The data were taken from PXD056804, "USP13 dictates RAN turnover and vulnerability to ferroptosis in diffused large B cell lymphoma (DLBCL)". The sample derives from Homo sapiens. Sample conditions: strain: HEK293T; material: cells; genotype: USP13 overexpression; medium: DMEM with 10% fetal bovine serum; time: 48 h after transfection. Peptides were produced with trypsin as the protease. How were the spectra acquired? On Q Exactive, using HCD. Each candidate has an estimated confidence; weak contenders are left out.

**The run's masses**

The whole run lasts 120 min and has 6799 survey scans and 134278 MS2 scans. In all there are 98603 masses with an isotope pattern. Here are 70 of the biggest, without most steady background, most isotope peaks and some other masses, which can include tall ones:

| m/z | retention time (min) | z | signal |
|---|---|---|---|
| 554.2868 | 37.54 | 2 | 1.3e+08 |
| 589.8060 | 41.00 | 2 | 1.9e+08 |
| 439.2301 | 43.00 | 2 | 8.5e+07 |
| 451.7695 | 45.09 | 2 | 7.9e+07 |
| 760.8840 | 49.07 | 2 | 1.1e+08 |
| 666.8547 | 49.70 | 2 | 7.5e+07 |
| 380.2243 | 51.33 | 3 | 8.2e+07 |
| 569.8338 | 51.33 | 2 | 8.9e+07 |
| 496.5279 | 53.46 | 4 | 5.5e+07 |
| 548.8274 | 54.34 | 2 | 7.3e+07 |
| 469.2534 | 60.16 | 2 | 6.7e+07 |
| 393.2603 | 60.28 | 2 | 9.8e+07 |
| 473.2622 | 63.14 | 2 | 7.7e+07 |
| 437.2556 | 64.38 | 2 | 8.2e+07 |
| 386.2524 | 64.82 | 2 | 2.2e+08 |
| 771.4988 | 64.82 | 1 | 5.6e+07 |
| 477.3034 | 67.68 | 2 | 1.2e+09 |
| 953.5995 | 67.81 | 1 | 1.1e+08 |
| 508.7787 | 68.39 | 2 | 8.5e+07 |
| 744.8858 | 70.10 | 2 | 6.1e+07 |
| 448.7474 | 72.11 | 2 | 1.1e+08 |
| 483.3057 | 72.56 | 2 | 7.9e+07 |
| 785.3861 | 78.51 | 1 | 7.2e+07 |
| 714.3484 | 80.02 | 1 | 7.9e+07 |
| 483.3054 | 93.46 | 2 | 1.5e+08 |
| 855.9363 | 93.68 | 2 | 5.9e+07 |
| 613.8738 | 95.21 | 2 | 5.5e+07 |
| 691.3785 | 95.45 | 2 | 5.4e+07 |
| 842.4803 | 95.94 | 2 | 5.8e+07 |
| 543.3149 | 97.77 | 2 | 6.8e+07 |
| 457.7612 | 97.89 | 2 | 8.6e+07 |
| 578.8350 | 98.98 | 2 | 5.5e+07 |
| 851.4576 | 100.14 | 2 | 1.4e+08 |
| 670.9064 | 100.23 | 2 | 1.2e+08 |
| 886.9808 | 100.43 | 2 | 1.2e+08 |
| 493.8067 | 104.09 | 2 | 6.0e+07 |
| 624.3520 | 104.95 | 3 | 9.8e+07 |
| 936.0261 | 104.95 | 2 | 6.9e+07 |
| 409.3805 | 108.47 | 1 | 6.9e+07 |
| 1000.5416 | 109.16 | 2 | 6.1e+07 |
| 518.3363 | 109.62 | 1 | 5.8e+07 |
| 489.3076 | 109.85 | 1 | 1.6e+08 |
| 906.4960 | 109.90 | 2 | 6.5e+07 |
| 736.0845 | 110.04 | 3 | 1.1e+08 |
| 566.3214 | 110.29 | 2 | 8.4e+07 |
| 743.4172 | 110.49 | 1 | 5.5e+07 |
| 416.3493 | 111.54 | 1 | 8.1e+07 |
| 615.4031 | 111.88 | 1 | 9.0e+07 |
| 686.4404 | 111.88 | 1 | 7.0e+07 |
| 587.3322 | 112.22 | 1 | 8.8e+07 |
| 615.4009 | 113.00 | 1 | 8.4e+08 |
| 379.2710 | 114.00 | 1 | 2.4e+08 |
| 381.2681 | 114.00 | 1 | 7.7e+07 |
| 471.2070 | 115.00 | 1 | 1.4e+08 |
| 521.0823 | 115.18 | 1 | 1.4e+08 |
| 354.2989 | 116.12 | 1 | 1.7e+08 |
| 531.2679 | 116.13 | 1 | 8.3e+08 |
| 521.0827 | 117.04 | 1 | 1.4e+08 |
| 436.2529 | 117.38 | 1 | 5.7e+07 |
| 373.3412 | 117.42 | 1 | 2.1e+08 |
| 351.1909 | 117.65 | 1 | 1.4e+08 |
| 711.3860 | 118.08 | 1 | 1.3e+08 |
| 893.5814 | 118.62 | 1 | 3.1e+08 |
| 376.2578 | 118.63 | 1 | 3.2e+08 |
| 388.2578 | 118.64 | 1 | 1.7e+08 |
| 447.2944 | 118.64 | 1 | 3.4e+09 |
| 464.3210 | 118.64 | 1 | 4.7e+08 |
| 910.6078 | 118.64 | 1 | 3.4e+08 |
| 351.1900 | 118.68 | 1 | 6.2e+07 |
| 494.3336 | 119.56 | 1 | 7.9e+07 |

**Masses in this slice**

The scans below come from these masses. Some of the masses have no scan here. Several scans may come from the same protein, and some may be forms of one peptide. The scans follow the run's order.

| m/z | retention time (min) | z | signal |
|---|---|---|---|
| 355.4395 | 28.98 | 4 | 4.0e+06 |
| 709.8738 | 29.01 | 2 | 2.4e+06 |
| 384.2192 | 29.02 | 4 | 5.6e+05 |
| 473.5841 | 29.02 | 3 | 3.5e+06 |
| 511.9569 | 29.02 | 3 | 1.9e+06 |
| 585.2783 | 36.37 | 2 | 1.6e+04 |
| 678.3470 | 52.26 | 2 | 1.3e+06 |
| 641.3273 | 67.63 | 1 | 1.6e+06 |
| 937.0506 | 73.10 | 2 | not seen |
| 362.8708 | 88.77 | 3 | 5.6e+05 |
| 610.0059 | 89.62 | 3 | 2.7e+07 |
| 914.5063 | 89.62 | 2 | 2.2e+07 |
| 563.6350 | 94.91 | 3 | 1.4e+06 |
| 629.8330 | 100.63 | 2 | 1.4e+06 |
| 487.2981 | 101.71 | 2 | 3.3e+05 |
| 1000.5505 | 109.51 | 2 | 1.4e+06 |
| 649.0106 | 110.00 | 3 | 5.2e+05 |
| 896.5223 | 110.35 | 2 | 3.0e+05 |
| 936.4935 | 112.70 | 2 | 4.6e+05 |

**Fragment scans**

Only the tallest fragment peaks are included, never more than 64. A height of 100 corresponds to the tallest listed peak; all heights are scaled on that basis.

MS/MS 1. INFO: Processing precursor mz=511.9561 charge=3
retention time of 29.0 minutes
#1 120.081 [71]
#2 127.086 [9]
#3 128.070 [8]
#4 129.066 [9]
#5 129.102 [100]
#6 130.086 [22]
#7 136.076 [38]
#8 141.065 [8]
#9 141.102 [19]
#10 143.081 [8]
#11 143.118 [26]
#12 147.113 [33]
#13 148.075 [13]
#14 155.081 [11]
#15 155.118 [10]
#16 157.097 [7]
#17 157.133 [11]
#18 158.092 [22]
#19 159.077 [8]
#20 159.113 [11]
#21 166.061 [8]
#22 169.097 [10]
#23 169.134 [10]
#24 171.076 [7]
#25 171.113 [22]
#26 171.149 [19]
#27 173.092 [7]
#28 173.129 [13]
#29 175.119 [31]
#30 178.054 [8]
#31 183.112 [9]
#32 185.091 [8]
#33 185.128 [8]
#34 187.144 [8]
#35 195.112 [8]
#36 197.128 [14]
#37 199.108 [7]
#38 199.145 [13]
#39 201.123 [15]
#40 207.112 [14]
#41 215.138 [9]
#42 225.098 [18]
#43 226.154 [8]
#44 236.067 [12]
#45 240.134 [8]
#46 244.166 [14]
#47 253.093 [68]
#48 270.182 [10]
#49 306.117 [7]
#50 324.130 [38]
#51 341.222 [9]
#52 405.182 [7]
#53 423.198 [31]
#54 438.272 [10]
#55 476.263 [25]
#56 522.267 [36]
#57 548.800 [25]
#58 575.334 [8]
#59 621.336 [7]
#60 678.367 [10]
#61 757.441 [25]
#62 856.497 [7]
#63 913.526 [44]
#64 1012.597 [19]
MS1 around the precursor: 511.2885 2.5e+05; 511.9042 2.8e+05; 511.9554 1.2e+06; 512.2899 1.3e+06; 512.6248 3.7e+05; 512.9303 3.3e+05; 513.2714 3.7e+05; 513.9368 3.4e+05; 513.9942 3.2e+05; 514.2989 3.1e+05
Leading candidate: DHAVVVGVYRPPPK
Match confidence: 0.99
From: rRNA 2'-O-methyltransferase fibrillarin (FBL, P22087)
Fragment assignments:
147.113  y(1)
244.166  y(2)
341.222  y(3)
171.113  y(3)^2
438.272  y(4)
757.441  y(6)
856.497  y(7)
913.526  y(8)
1012.597  y(9)
253.093  b(2)
324.130  b(3)
423.198  b(4)
522.267  b(5)
621.336  b(6)
678.367  b(7)
548.800  b(10)^2
129.102  y(1)-H2O
130.086  y(1)-NH3
226.154  y(2)-H2O
306.117  b(3)-H2O
225.098  a(2)
157.097  internal VG
171.149  internal VV-CO
195.112  internal PP
199.145  internal VV
270.182  internal AVV
476.263  internal GVYR
136.076  imm Y

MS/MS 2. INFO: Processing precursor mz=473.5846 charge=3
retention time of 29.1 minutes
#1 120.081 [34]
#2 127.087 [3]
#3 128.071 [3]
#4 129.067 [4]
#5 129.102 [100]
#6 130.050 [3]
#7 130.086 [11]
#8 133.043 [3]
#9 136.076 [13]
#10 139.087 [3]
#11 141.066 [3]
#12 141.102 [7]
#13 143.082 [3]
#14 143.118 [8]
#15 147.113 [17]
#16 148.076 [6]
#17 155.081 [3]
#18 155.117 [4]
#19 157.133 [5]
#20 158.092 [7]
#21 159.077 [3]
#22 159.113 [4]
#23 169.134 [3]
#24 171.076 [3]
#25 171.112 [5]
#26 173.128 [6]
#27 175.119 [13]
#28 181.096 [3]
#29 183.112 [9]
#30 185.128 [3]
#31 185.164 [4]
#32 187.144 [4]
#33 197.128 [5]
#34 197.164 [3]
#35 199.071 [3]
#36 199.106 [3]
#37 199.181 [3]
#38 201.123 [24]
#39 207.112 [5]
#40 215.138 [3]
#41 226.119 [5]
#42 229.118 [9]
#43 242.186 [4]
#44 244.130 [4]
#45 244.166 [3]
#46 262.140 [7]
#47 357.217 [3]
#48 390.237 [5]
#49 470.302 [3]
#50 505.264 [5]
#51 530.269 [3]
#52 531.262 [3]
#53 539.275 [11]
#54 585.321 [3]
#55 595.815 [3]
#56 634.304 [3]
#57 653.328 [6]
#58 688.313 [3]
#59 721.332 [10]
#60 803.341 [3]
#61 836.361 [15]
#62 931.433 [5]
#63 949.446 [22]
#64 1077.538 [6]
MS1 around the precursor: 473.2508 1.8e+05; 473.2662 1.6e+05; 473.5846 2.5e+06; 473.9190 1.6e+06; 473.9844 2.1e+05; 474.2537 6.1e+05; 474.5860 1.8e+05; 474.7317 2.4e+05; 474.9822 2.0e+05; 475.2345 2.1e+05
Leading candidate: LDIKLDSEDKDK
Match confidence: 0.99
From: Elongation factor 2 (EEF2, P13639)
Fragment assignments:
147.113  y(1)
262.140  y(2)
390.237  y(3)
505.264  y(4)
634.304  y(5)
721.332  y(6)
836.361  y(7)
949.446  y(8)
1077.538  y(9)
539.275  y(9)^2
595.815  y(10)^2
653.328  y(11)^2
229.118  b(2)
470.302  b(4)
129.102  y(1)-H2O
130.086  y(1)-NH3
244.130  y(2)-H2O
931.433  y(8)-H2O
530.269  y(9)-H2O^2
201.123  a(2)

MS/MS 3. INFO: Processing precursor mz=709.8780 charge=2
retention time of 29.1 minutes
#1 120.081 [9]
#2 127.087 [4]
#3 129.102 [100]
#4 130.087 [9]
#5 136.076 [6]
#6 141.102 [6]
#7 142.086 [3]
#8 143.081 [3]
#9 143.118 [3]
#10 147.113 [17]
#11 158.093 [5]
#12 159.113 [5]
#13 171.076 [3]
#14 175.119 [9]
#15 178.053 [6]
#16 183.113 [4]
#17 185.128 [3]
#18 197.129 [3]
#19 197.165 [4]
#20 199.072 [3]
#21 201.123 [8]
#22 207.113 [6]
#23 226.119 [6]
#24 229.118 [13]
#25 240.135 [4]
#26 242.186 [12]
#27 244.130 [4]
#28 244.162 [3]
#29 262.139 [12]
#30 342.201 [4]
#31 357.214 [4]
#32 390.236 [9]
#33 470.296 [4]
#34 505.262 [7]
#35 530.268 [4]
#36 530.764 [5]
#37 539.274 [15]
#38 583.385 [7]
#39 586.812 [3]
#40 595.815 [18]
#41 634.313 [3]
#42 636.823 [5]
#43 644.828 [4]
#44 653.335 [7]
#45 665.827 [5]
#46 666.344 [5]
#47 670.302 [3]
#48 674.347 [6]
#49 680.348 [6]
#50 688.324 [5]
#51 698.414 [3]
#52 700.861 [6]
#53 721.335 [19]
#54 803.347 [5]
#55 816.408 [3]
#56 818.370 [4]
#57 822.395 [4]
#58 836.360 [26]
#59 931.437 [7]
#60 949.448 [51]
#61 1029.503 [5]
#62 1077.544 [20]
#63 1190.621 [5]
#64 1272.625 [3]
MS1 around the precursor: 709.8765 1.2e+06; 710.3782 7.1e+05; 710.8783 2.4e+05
The same neutral mass as scan 2, at another charge and at about the same time. Shared peaks include that scan's y(5), y(6), y(7), y(8), y(9), y(9)^2, y(10)^2 and y(11)^2.
Leading candidate: LDIKLDSEDKDK
Match confidence: 0.99
From: Elongation factor 2 (EEF2, P13639)
Fragment assignments:
147.113  y(1)
262.139  y(2)
390.236  y(3)
505.262  y(4)
634.313  y(5)
721.335  y(6)
836.360  y(7)
949.448  y(8)
1077.544  y(9)
539.274  y(9)^2
1190.621  y(10)
595.815  y(10)^2
653.335  y(11)^2
229.118  b(2)
342.201  b(3)
470.296  b(4)
583.385  b(5)
698.414  b(6)
1029.503  b(9)
1272.625  b(11)
636.823  b(11)^2
129.102  y(1)-H2O
130.087  y(1)-NH3
244.130  y(2)-H2O
931.437  y(8)-H2O
530.268  y(9)-H2O^2
530.764  y(9)-NH3^2
586.812  y(10)-H2O^2
644.828  y(11)-NH3^2
201.123  a(2)
700.861  precursor-H2O^2
242.186  internal IK
357.214  internal DIK

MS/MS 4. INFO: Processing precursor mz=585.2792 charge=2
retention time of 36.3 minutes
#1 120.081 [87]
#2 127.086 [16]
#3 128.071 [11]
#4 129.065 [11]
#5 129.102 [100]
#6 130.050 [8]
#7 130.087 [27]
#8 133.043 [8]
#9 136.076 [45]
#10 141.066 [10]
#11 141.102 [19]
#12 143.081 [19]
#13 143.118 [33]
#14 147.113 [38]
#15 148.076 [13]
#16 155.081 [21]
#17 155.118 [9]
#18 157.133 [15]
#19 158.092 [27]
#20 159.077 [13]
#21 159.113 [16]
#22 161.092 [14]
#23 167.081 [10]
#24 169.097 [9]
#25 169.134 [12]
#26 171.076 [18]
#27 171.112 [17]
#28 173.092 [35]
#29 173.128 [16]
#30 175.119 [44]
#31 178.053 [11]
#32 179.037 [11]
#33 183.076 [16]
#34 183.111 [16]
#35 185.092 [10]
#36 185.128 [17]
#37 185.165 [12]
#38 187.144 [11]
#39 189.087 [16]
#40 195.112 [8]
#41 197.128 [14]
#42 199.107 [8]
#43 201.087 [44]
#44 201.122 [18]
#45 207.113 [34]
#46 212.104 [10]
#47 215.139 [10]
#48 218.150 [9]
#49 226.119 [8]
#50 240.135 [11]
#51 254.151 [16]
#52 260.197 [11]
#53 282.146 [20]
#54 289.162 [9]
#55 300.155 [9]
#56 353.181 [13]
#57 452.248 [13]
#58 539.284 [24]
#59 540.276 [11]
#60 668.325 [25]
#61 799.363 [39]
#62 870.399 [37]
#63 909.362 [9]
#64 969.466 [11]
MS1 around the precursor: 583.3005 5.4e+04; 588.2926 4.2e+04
Leading candidate: EAVAMESYAKA
Match confidence: 0.99
From: T-complex protein 1 subunit beta (CCT2, P78371)
Fragment assignments:
218.150  y(2)
452.248  y(4)
539.284  y(5)
668.325  y(6)
799.363  y(7)
870.399  y(8)
969.466  y(9)
201.087  b(2)
300.155  b(3)
201.122  y(2)-NH3
183.076  b(2)-H2O
282.146  b(3)-H2O
353.181  b(4)-H2O
173.092  a(2)
136.076  imm Y

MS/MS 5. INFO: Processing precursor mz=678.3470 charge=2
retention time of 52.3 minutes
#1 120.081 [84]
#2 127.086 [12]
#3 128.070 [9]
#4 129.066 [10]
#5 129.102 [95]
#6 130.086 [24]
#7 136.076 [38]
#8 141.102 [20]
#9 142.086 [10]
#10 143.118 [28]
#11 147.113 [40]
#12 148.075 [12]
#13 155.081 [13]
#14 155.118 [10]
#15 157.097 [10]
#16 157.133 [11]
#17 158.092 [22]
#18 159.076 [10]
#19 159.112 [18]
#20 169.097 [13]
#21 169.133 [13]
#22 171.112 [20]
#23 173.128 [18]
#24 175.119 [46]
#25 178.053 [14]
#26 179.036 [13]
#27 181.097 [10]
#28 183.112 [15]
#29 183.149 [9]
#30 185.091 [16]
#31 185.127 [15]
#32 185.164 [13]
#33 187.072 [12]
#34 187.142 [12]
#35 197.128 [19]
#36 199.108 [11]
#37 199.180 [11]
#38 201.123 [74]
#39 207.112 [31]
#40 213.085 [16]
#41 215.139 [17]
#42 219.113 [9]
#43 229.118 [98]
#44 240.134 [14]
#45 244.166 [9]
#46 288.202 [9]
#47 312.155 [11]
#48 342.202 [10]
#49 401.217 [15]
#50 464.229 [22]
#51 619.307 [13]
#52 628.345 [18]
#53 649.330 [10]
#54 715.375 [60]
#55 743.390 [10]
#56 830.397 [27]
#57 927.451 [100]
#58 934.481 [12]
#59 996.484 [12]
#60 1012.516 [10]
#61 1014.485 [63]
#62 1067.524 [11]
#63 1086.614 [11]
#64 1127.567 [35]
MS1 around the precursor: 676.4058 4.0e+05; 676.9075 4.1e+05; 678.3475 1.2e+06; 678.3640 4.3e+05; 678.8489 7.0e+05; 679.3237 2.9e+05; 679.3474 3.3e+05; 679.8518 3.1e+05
Leading candidate: VQ[+0.9840]ISPDSGGLPER
Match confidence: 0.98
From: Far upstream element-binding protein 2 (KHSRP, Q92945)
Fragment assignments:
175.119  y(1)
401.217  y(3)
628.345  y(6)
715.375  y(7)
830.397  y(8)
927.451  y(9)
464.229  y(9)^2
1014.485  y(10)
1127.567  y(11)
229.118  b(2)
342.202  b(3)
158.092  y(1)-NH3
201.123  a(2)
143.118  internal GL-CO
157.097  internal SP-CO
171.112  internal GL
185.091  internal SP
213.085  internal PD

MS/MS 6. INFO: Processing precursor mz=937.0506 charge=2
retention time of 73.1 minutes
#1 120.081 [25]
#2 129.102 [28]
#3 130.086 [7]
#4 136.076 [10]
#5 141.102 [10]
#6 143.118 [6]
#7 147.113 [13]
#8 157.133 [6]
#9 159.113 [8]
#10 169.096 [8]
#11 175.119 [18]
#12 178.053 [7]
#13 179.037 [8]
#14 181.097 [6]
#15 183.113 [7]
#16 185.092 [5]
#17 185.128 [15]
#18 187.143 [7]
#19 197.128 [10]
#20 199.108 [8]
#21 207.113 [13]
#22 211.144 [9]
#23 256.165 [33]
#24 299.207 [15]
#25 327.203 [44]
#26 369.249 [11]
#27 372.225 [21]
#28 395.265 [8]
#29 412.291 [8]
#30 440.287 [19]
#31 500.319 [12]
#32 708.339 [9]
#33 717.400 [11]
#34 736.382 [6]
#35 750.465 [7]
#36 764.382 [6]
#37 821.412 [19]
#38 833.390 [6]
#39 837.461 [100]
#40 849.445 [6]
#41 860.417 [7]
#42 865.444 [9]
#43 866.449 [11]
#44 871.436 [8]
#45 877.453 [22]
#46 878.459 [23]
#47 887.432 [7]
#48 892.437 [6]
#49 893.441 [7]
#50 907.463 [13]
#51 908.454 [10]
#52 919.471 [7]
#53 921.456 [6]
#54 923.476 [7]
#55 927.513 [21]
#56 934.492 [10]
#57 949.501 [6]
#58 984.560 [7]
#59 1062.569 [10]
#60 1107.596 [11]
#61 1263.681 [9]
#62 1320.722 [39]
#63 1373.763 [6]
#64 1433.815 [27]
Leading candidate: LAAAILGGVDQ[+0.9840]IHIKPGAK
Match confidence: 0.95
From: rRNA 2'-O-methyltransferase fibrillarin (FBL, P22087)
Fragment assignments:
147.113  y(1)
372.225  y(4)
500.319  y(5)
750.465  y(7)
1107.596  y(10)
1263.681  y(12)
1320.722  y(13)
1433.815  y(14)
717.400  y(14)^2
185.128  b(2)
256.165  b(3)
327.203  b(4)
440.287  b(5)
1373.763  b(14)
129.102  y(1)-H2O
130.086  y(1)-NH3
157.133  a(2)
299.207  a(4)
412.291  a(5)
369.249  internal AAIL

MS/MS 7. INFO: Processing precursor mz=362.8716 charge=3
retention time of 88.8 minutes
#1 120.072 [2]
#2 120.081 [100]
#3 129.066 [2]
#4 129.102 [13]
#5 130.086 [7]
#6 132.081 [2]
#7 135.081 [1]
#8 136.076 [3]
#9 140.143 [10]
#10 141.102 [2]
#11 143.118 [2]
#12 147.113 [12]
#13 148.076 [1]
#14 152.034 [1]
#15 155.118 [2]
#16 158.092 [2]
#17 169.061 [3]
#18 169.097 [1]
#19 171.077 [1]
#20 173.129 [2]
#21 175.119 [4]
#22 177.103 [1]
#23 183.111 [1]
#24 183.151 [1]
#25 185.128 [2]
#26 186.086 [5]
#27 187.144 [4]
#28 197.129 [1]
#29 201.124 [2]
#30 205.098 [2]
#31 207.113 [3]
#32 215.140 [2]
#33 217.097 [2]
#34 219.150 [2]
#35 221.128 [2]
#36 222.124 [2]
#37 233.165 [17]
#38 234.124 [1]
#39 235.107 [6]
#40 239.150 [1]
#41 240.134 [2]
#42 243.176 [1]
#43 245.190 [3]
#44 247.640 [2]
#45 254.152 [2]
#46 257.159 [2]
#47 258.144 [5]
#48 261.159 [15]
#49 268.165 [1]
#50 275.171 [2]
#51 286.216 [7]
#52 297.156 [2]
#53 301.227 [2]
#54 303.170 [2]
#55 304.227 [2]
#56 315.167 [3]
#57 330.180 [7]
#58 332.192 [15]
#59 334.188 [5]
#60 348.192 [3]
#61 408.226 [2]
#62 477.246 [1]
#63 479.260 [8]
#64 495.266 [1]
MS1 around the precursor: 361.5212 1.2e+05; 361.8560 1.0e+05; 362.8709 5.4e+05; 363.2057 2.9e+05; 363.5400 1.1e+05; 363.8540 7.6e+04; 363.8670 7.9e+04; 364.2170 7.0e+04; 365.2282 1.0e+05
Leading candidate: FLFSLFGQK
Match confidence: 0.99
From: Aminoacyl tRNA synthase complex-interacting multifunctional protein 2 (AIMP2, Q13155)
Fragment assignments:
147.113  y(1)
275.171  y(2)
332.192  y(3)
479.260  y(4)
240.134  y(4)^2
261.159  b(2)
408.226  b(3)
129.102  y(1)-H2O
130.086  y(1)-NH3
257.159  y(2)-H2O
258.144  y(2)-NH3
315.167  y(3)-NH3
477.246  b(4)-H2O
233.165  a(2)
158.092  internal GQ-CO
173.129  internal SL-CO
177.103  internal FG-CO
183.111  internal SL-H2O
186.086  internal GQ
201.124  internal SL
205.098  internal FG
207.113  internal FS-CO
217.097  internal FS-H2O
235.107  internal FS
330.180  internal LFS-H2O
348.192  internal LFS
120.081  imm F

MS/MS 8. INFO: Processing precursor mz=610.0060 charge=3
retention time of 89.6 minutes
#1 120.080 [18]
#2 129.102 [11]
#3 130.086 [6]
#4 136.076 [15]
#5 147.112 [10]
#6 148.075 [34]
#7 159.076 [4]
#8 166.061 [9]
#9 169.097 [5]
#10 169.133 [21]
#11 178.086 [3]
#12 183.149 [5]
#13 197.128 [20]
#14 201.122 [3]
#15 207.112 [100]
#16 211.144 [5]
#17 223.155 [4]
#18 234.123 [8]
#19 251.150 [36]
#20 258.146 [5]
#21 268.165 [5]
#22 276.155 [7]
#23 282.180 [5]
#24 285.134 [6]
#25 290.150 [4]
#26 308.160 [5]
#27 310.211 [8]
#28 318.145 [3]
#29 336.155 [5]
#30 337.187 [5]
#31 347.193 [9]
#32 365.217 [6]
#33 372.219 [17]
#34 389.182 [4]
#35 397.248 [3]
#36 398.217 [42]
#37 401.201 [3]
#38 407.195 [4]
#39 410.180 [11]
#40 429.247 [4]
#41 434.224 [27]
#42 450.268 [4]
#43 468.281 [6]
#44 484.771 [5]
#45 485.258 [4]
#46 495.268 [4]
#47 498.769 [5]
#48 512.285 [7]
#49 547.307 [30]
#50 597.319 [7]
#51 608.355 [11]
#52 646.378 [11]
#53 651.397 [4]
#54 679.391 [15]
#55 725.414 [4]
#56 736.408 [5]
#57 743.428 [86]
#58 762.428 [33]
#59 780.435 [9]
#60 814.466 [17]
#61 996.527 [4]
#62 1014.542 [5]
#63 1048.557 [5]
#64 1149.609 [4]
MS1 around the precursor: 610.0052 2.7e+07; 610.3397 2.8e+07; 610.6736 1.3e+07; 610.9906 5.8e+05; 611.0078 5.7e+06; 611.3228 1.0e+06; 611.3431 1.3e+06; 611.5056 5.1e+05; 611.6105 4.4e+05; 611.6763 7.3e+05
Leading candidate: IHFPLATYAPVISAEKA
Match confidence: 0.99
From: Tubulin alpha-1B chain (TUBA1B, P68363) (or a close relative)
Fragment assignments:
347.193  y(3)
814.466  y(8)
1048.557  y(10)
1149.609  y(11)
251.150  b(2)
398.217  b(3)
495.268  b(4)
608.355  b(5)
679.391  b(6)
780.435  b(7)
1014.542  b(9)
201.122  y(2)-NH3
401.201  y(4)-NH3
762.428  b(7)-H2O
996.527  b(9)-H2O
498.769  b(9)-H2O^2
223.155  a(2)
651.397  a(6)
268.165  internal APV
282.180  internal PLA
310.211  internal PVI
318.145  internal ATY-H2O
336.155  internal ATY
429.247  internal FPLA
468.281  internal PVISA
597.319  internal PVISAE
120.080  imm F
136.076  imm Y

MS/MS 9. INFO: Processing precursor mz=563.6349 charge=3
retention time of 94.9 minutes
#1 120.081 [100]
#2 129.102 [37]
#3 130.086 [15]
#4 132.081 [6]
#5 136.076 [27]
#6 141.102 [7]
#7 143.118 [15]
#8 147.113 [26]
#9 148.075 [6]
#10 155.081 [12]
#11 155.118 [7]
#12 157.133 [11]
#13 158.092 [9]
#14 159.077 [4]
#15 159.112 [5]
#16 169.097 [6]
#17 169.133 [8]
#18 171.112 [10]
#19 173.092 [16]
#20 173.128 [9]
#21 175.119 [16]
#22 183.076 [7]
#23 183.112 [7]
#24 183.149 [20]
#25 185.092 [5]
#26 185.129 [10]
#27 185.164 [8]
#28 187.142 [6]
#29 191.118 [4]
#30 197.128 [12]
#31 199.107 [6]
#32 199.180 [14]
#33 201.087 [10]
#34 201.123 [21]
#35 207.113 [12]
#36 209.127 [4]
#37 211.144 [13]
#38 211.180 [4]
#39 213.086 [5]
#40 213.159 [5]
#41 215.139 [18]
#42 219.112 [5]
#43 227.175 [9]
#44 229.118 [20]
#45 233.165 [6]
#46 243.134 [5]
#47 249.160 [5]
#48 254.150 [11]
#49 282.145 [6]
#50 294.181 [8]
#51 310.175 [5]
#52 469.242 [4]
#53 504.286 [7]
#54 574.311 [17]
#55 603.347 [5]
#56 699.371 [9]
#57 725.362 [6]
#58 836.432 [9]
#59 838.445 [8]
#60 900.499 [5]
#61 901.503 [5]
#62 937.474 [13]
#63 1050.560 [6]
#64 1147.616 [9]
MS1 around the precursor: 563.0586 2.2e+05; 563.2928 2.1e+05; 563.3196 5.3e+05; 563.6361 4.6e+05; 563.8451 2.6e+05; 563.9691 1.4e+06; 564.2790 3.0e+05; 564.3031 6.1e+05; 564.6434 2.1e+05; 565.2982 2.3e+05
Leading candidate: EAVELPLTHFELYK
Match confidence: 0.99
From: 26S proteasome regulatory subunit 6B (PSMC4, P43686)
Fragment assignments:
147.113  y(1)
310.175  y(2)
699.371  y(5)
836.432  y(6)
937.474  y(7)
469.242  y(7)^2
1050.560  y(8)
1147.616  y(9)
574.311  y(9)^2
201.087  b(2)
129.102  y(1)-H2O
130.086  y(1)-NH3
183.076  b(2)-H2O
282.145  b(3)-H2O
173.092  a(2)
725.362  internal PLTHFE
120.081  imm F
136.076  imm Y

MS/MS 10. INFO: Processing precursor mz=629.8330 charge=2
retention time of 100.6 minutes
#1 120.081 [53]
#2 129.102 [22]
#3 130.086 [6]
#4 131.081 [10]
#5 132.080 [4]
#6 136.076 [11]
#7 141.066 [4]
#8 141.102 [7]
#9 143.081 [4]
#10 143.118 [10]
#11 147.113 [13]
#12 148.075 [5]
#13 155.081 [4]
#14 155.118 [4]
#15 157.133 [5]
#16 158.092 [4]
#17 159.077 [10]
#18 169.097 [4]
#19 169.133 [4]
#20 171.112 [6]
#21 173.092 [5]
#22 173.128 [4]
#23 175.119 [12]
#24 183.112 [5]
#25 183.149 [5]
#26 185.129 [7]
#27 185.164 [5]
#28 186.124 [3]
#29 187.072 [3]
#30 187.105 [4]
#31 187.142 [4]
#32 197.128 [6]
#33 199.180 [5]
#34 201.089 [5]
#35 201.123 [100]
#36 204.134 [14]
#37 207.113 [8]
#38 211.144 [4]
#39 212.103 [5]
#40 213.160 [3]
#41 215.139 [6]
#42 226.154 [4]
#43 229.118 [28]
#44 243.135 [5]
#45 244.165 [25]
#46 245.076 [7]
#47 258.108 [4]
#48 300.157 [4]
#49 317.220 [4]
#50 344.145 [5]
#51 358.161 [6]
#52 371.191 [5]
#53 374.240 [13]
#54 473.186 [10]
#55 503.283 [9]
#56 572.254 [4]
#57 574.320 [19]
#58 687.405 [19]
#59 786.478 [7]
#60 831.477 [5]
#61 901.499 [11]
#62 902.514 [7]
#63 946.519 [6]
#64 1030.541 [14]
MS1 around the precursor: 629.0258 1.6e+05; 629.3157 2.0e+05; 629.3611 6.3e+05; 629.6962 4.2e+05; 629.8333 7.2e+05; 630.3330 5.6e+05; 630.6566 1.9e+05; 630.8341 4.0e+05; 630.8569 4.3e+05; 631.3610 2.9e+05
Leading candidate: N[+0.9840]IEDVIAQ[+0.9840]GIGK
Match confidence: 0.99
From: Large ribosomal subunit protein P2 (RPLP2, P05387)
Fragment assignments:
147.113  y(1)
204.134  y(2)
317.220  y(3)
374.240  y(4)
503.283  y(5)
574.320  y(6)
687.405  y(7)
786.478  y(8)
901.499  y(9)
1030.541  y(10)
229.118  b(2)
358.161  b(3)
473.186  b(4)
572.254  b(5)
129.102  y(1)-H2O
130.086  y(1)-NH3
186.124  y(2)-H2O
187.105  y(2)-NH3
201.123  a(2)
143.118  internal GI-CO
157.133  internal IA-CO
159.077  internal Q[+0.9840]G-CO
171.112  internal GI
185.129  internal IA
185.164  internal VI-CO
187.072  internal Q[+0.9840]G
213.160  internal VI
215.139  internal IE-CO
243.135  internal IE
245.076  internal ED
258.108  internal AQ[+0.9840]G
300.157  internal Q[+0.9840]GI
344.145  internal EDV
371.191  internal IAQ[+0.9840]G

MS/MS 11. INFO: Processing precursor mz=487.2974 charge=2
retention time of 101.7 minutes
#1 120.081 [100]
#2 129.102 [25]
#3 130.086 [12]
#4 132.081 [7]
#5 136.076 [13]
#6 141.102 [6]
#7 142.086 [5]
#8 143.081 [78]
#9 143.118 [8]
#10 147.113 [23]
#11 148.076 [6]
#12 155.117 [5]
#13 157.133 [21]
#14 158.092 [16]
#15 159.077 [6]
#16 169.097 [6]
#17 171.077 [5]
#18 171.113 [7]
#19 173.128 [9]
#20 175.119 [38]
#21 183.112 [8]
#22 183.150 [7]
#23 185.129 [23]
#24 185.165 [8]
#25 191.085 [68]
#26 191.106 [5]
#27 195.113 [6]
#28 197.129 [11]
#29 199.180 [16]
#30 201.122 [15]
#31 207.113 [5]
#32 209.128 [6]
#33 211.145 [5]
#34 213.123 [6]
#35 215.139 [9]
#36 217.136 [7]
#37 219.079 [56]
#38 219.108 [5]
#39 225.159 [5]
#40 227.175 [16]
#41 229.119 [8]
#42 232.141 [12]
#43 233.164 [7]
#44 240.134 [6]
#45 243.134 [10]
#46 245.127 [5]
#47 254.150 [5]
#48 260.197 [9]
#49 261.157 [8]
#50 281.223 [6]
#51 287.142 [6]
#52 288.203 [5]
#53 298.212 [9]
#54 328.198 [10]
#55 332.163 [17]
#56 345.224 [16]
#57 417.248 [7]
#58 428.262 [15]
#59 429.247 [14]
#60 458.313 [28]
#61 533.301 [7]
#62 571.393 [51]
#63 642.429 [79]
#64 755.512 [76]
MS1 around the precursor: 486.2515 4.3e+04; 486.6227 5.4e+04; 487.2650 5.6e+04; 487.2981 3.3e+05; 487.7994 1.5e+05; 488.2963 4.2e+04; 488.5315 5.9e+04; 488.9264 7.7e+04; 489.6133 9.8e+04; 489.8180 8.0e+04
Leading candidate: SMLALLLGR
Match confidence: 0.99
From: DCN1-like protein 5 (DCUN1D5, Q9BTE7)
Fragment assignments:
175.119  y(1)
232.141  y(2)
345.224  y(3)
458.313  y(4)
571.393  y(5)
642.429  y(6)
755.512  y(7)
219.079  b(2)
332.163  b(3)
158.092  y(1)-NH3
328.198  y(3)-NH3
191.085  a(2)
143.118  internal LG-CO
157.133  internal LA-CO
171.113  internal LG
185.129  internal LA
199.180  internal LL-CO
227.175  internal LL
298.212  internal LAL

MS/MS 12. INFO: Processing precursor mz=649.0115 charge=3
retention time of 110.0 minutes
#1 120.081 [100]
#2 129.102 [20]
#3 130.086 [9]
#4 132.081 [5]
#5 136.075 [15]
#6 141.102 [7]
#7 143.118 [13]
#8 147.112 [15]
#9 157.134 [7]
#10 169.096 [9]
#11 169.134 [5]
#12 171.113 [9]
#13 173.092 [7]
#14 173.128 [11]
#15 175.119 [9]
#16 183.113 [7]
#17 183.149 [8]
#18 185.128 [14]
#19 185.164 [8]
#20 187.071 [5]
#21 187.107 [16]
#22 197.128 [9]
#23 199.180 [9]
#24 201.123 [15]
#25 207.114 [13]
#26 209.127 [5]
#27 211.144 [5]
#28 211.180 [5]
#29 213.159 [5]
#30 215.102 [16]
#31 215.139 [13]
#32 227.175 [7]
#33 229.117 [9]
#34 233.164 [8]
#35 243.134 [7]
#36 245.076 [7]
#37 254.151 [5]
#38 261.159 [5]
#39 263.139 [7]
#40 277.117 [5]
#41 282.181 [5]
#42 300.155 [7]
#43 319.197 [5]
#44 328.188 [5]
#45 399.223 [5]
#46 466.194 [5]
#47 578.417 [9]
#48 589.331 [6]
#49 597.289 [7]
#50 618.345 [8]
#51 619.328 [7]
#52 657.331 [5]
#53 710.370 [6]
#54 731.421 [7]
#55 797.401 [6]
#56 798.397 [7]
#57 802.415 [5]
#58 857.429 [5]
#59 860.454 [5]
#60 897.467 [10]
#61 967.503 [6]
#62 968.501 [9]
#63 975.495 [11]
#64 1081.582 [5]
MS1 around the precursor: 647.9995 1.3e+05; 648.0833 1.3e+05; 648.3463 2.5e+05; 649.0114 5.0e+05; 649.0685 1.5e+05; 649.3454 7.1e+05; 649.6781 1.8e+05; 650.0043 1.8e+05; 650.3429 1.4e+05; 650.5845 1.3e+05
Leading candidate: EN[+0.9840]APAIIFIDEIDAIATK
Match confidence: 0.98
From: 26S proteasome regulatory subunit 6B (PSMC4, P43686)
Fragment assignments:
147.112  y(1)
319.197  y(3)
618.345  y(6)
731.421  y(7)
975.495  y(9)
245.076  b(2)
597.289  b(6)
710.370  b(7)
129.102  y(1)-H2O
130.086  y(1)-NH3
466.194  b(5)-H2O
282.181  internal PAI
300.155  internal IDA
120.081  imm F

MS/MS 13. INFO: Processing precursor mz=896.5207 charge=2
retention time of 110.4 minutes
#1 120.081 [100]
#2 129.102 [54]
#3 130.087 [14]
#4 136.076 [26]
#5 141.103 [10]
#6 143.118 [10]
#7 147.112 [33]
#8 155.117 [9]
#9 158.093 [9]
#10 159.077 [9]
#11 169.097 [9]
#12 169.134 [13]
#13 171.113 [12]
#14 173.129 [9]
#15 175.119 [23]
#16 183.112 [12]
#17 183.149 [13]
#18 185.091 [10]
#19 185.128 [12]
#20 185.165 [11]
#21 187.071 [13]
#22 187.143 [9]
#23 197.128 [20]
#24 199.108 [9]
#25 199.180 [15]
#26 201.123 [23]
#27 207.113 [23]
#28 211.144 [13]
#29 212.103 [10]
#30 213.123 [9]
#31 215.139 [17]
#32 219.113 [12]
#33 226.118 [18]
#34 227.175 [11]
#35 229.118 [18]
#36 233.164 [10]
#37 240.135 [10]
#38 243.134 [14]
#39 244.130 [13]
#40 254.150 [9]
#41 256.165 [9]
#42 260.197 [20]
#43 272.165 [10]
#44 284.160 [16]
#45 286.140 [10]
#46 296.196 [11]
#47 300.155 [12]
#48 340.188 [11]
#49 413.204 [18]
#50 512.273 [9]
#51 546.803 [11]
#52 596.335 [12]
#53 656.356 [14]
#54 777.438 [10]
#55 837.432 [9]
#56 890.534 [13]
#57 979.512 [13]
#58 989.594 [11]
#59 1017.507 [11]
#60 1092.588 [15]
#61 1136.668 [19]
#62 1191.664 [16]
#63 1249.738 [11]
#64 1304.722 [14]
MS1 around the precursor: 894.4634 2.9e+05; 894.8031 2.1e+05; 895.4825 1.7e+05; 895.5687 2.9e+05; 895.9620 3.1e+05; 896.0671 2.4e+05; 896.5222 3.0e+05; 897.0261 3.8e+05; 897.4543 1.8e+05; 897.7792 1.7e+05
Leading candidate: N[+0.9840]AIDKLFVLFGAEILK
Match confidence: 0.98
From: Transaldolase (TALDO1, P37837)
Fragment assignments:
147.112  y(1)
260.197  y(2)
777.438  y(7)
890.534  y(8)
989.594  y(9)
1136.668  y(10)
1249.738  y(11)
187.071  b(2)
300.155  b(3)
656.356  b(6)
129.102  y(1)-H2O
130.087  y(1)-NH3
159.077  a(2)
272.165  a(3)
120.081  imm F

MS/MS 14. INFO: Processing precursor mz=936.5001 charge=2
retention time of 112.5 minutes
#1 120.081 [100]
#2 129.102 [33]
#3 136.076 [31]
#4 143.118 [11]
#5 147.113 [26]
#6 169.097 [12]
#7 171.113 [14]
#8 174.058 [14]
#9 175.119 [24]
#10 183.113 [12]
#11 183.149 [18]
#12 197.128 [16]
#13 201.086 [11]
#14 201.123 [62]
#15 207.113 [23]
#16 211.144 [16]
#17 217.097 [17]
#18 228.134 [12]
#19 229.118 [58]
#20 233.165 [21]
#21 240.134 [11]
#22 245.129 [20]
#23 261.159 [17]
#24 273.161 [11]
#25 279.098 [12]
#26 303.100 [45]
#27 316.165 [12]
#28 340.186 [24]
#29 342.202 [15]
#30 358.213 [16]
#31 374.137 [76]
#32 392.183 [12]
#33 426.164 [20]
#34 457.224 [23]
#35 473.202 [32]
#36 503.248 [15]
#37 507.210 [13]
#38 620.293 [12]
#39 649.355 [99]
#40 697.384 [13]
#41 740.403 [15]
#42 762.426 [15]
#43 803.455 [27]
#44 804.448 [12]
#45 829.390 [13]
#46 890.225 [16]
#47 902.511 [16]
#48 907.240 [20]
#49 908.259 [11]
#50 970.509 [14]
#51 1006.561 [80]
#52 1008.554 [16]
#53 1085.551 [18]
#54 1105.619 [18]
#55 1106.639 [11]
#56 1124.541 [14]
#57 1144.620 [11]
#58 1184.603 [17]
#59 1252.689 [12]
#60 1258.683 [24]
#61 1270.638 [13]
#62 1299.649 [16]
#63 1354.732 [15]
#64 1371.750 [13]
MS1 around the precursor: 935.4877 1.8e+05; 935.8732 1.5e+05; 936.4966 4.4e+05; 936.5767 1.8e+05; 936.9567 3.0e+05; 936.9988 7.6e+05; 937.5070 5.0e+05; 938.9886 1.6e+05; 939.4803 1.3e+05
Leading candidate: N[+0.9840]LIDYFVPFLPLEYK
Match confidence: 0.98
From: Torsin-1A (TOR1A, O14656)
Fragment assignments:
147.113  y(1)
649.355  y(5)
762.426  y(6)
1006.561  y(8)
1105.619  y(9)
1252.689  y(10)
229.118  b(2)
342.202  b(3)
457.224  b(4)
620.293  b(5)
129.102  y(1)-H2O
201.123  a(2)
340.186  internal PLE
358.213  internal PFL
392.183  internal IDY
426.164  internal DYF
503.248  internal PLEY
120.081  imm F
136.076  imm Y

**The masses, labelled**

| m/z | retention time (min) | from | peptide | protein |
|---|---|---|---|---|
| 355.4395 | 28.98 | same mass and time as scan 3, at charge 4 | LDIKLDSEDKDK | EEF2 |
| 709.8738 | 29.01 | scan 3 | LDIKLDSEDKDK | EEF2 |
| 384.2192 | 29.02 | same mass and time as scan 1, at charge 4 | DHAVVVGVYRPPPK | FBL |
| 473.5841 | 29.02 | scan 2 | LDIKLDSEDKDK | EEF2 |
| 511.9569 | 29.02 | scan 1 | DHAVVVGVYRPPPK | FBL |
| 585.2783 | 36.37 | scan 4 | EAVAMESYAKA | CCT2 |
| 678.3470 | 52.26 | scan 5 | VQ[+0.9840]ISPDSGGLPER | KHSRP |
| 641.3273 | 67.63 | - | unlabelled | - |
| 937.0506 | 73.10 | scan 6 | LAAAILGGVDQ[+0.9840]IHIKPGAK | FBL |
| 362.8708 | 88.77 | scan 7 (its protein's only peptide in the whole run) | FLFSLFGQK | AIMP2 (rests on one peptide) |
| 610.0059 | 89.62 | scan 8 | IHFPLATYAPVISAEKA | TUBA1B (or a close relative) |
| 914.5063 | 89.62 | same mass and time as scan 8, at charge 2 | IHFPLATYAPVISAEKA | TUBA1B (or a close relative) |
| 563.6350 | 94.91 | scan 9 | EAVELPLTHFELYK | PSMC4 |
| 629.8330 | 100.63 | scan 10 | N[+0.9840]IEDVIAQ[+0.9840]GIGK | RPLP2 |
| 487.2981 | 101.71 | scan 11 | SMLALLLGR | DCUN1D5 |
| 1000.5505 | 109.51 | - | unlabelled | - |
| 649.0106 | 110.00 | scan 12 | EN[+0.9840]APAIIFIDEIDAIATK | PSMC4 |
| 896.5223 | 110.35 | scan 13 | N[+0.9840]AIDKLFVLFGAEILK | TALDO1 |
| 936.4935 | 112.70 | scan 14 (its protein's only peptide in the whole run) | N[+0.9840]LIDYFVPFLPLEYK | TOR1A (rests on one peptide) |

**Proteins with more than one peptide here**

- Scans 1 and 6: 2 peptides of rRNA 2'-O-methyltransferase fibrillarin (FBL, P22087). These scans cover residues 144-162 and 305-318 of its 321 residues.
- Scans 9 and 12: 2 peptides of 26S proteasome regulatory subunit 6B (PSMC4, P43686). These scans cover residues 179-192 and 256-273 of its 418 residues.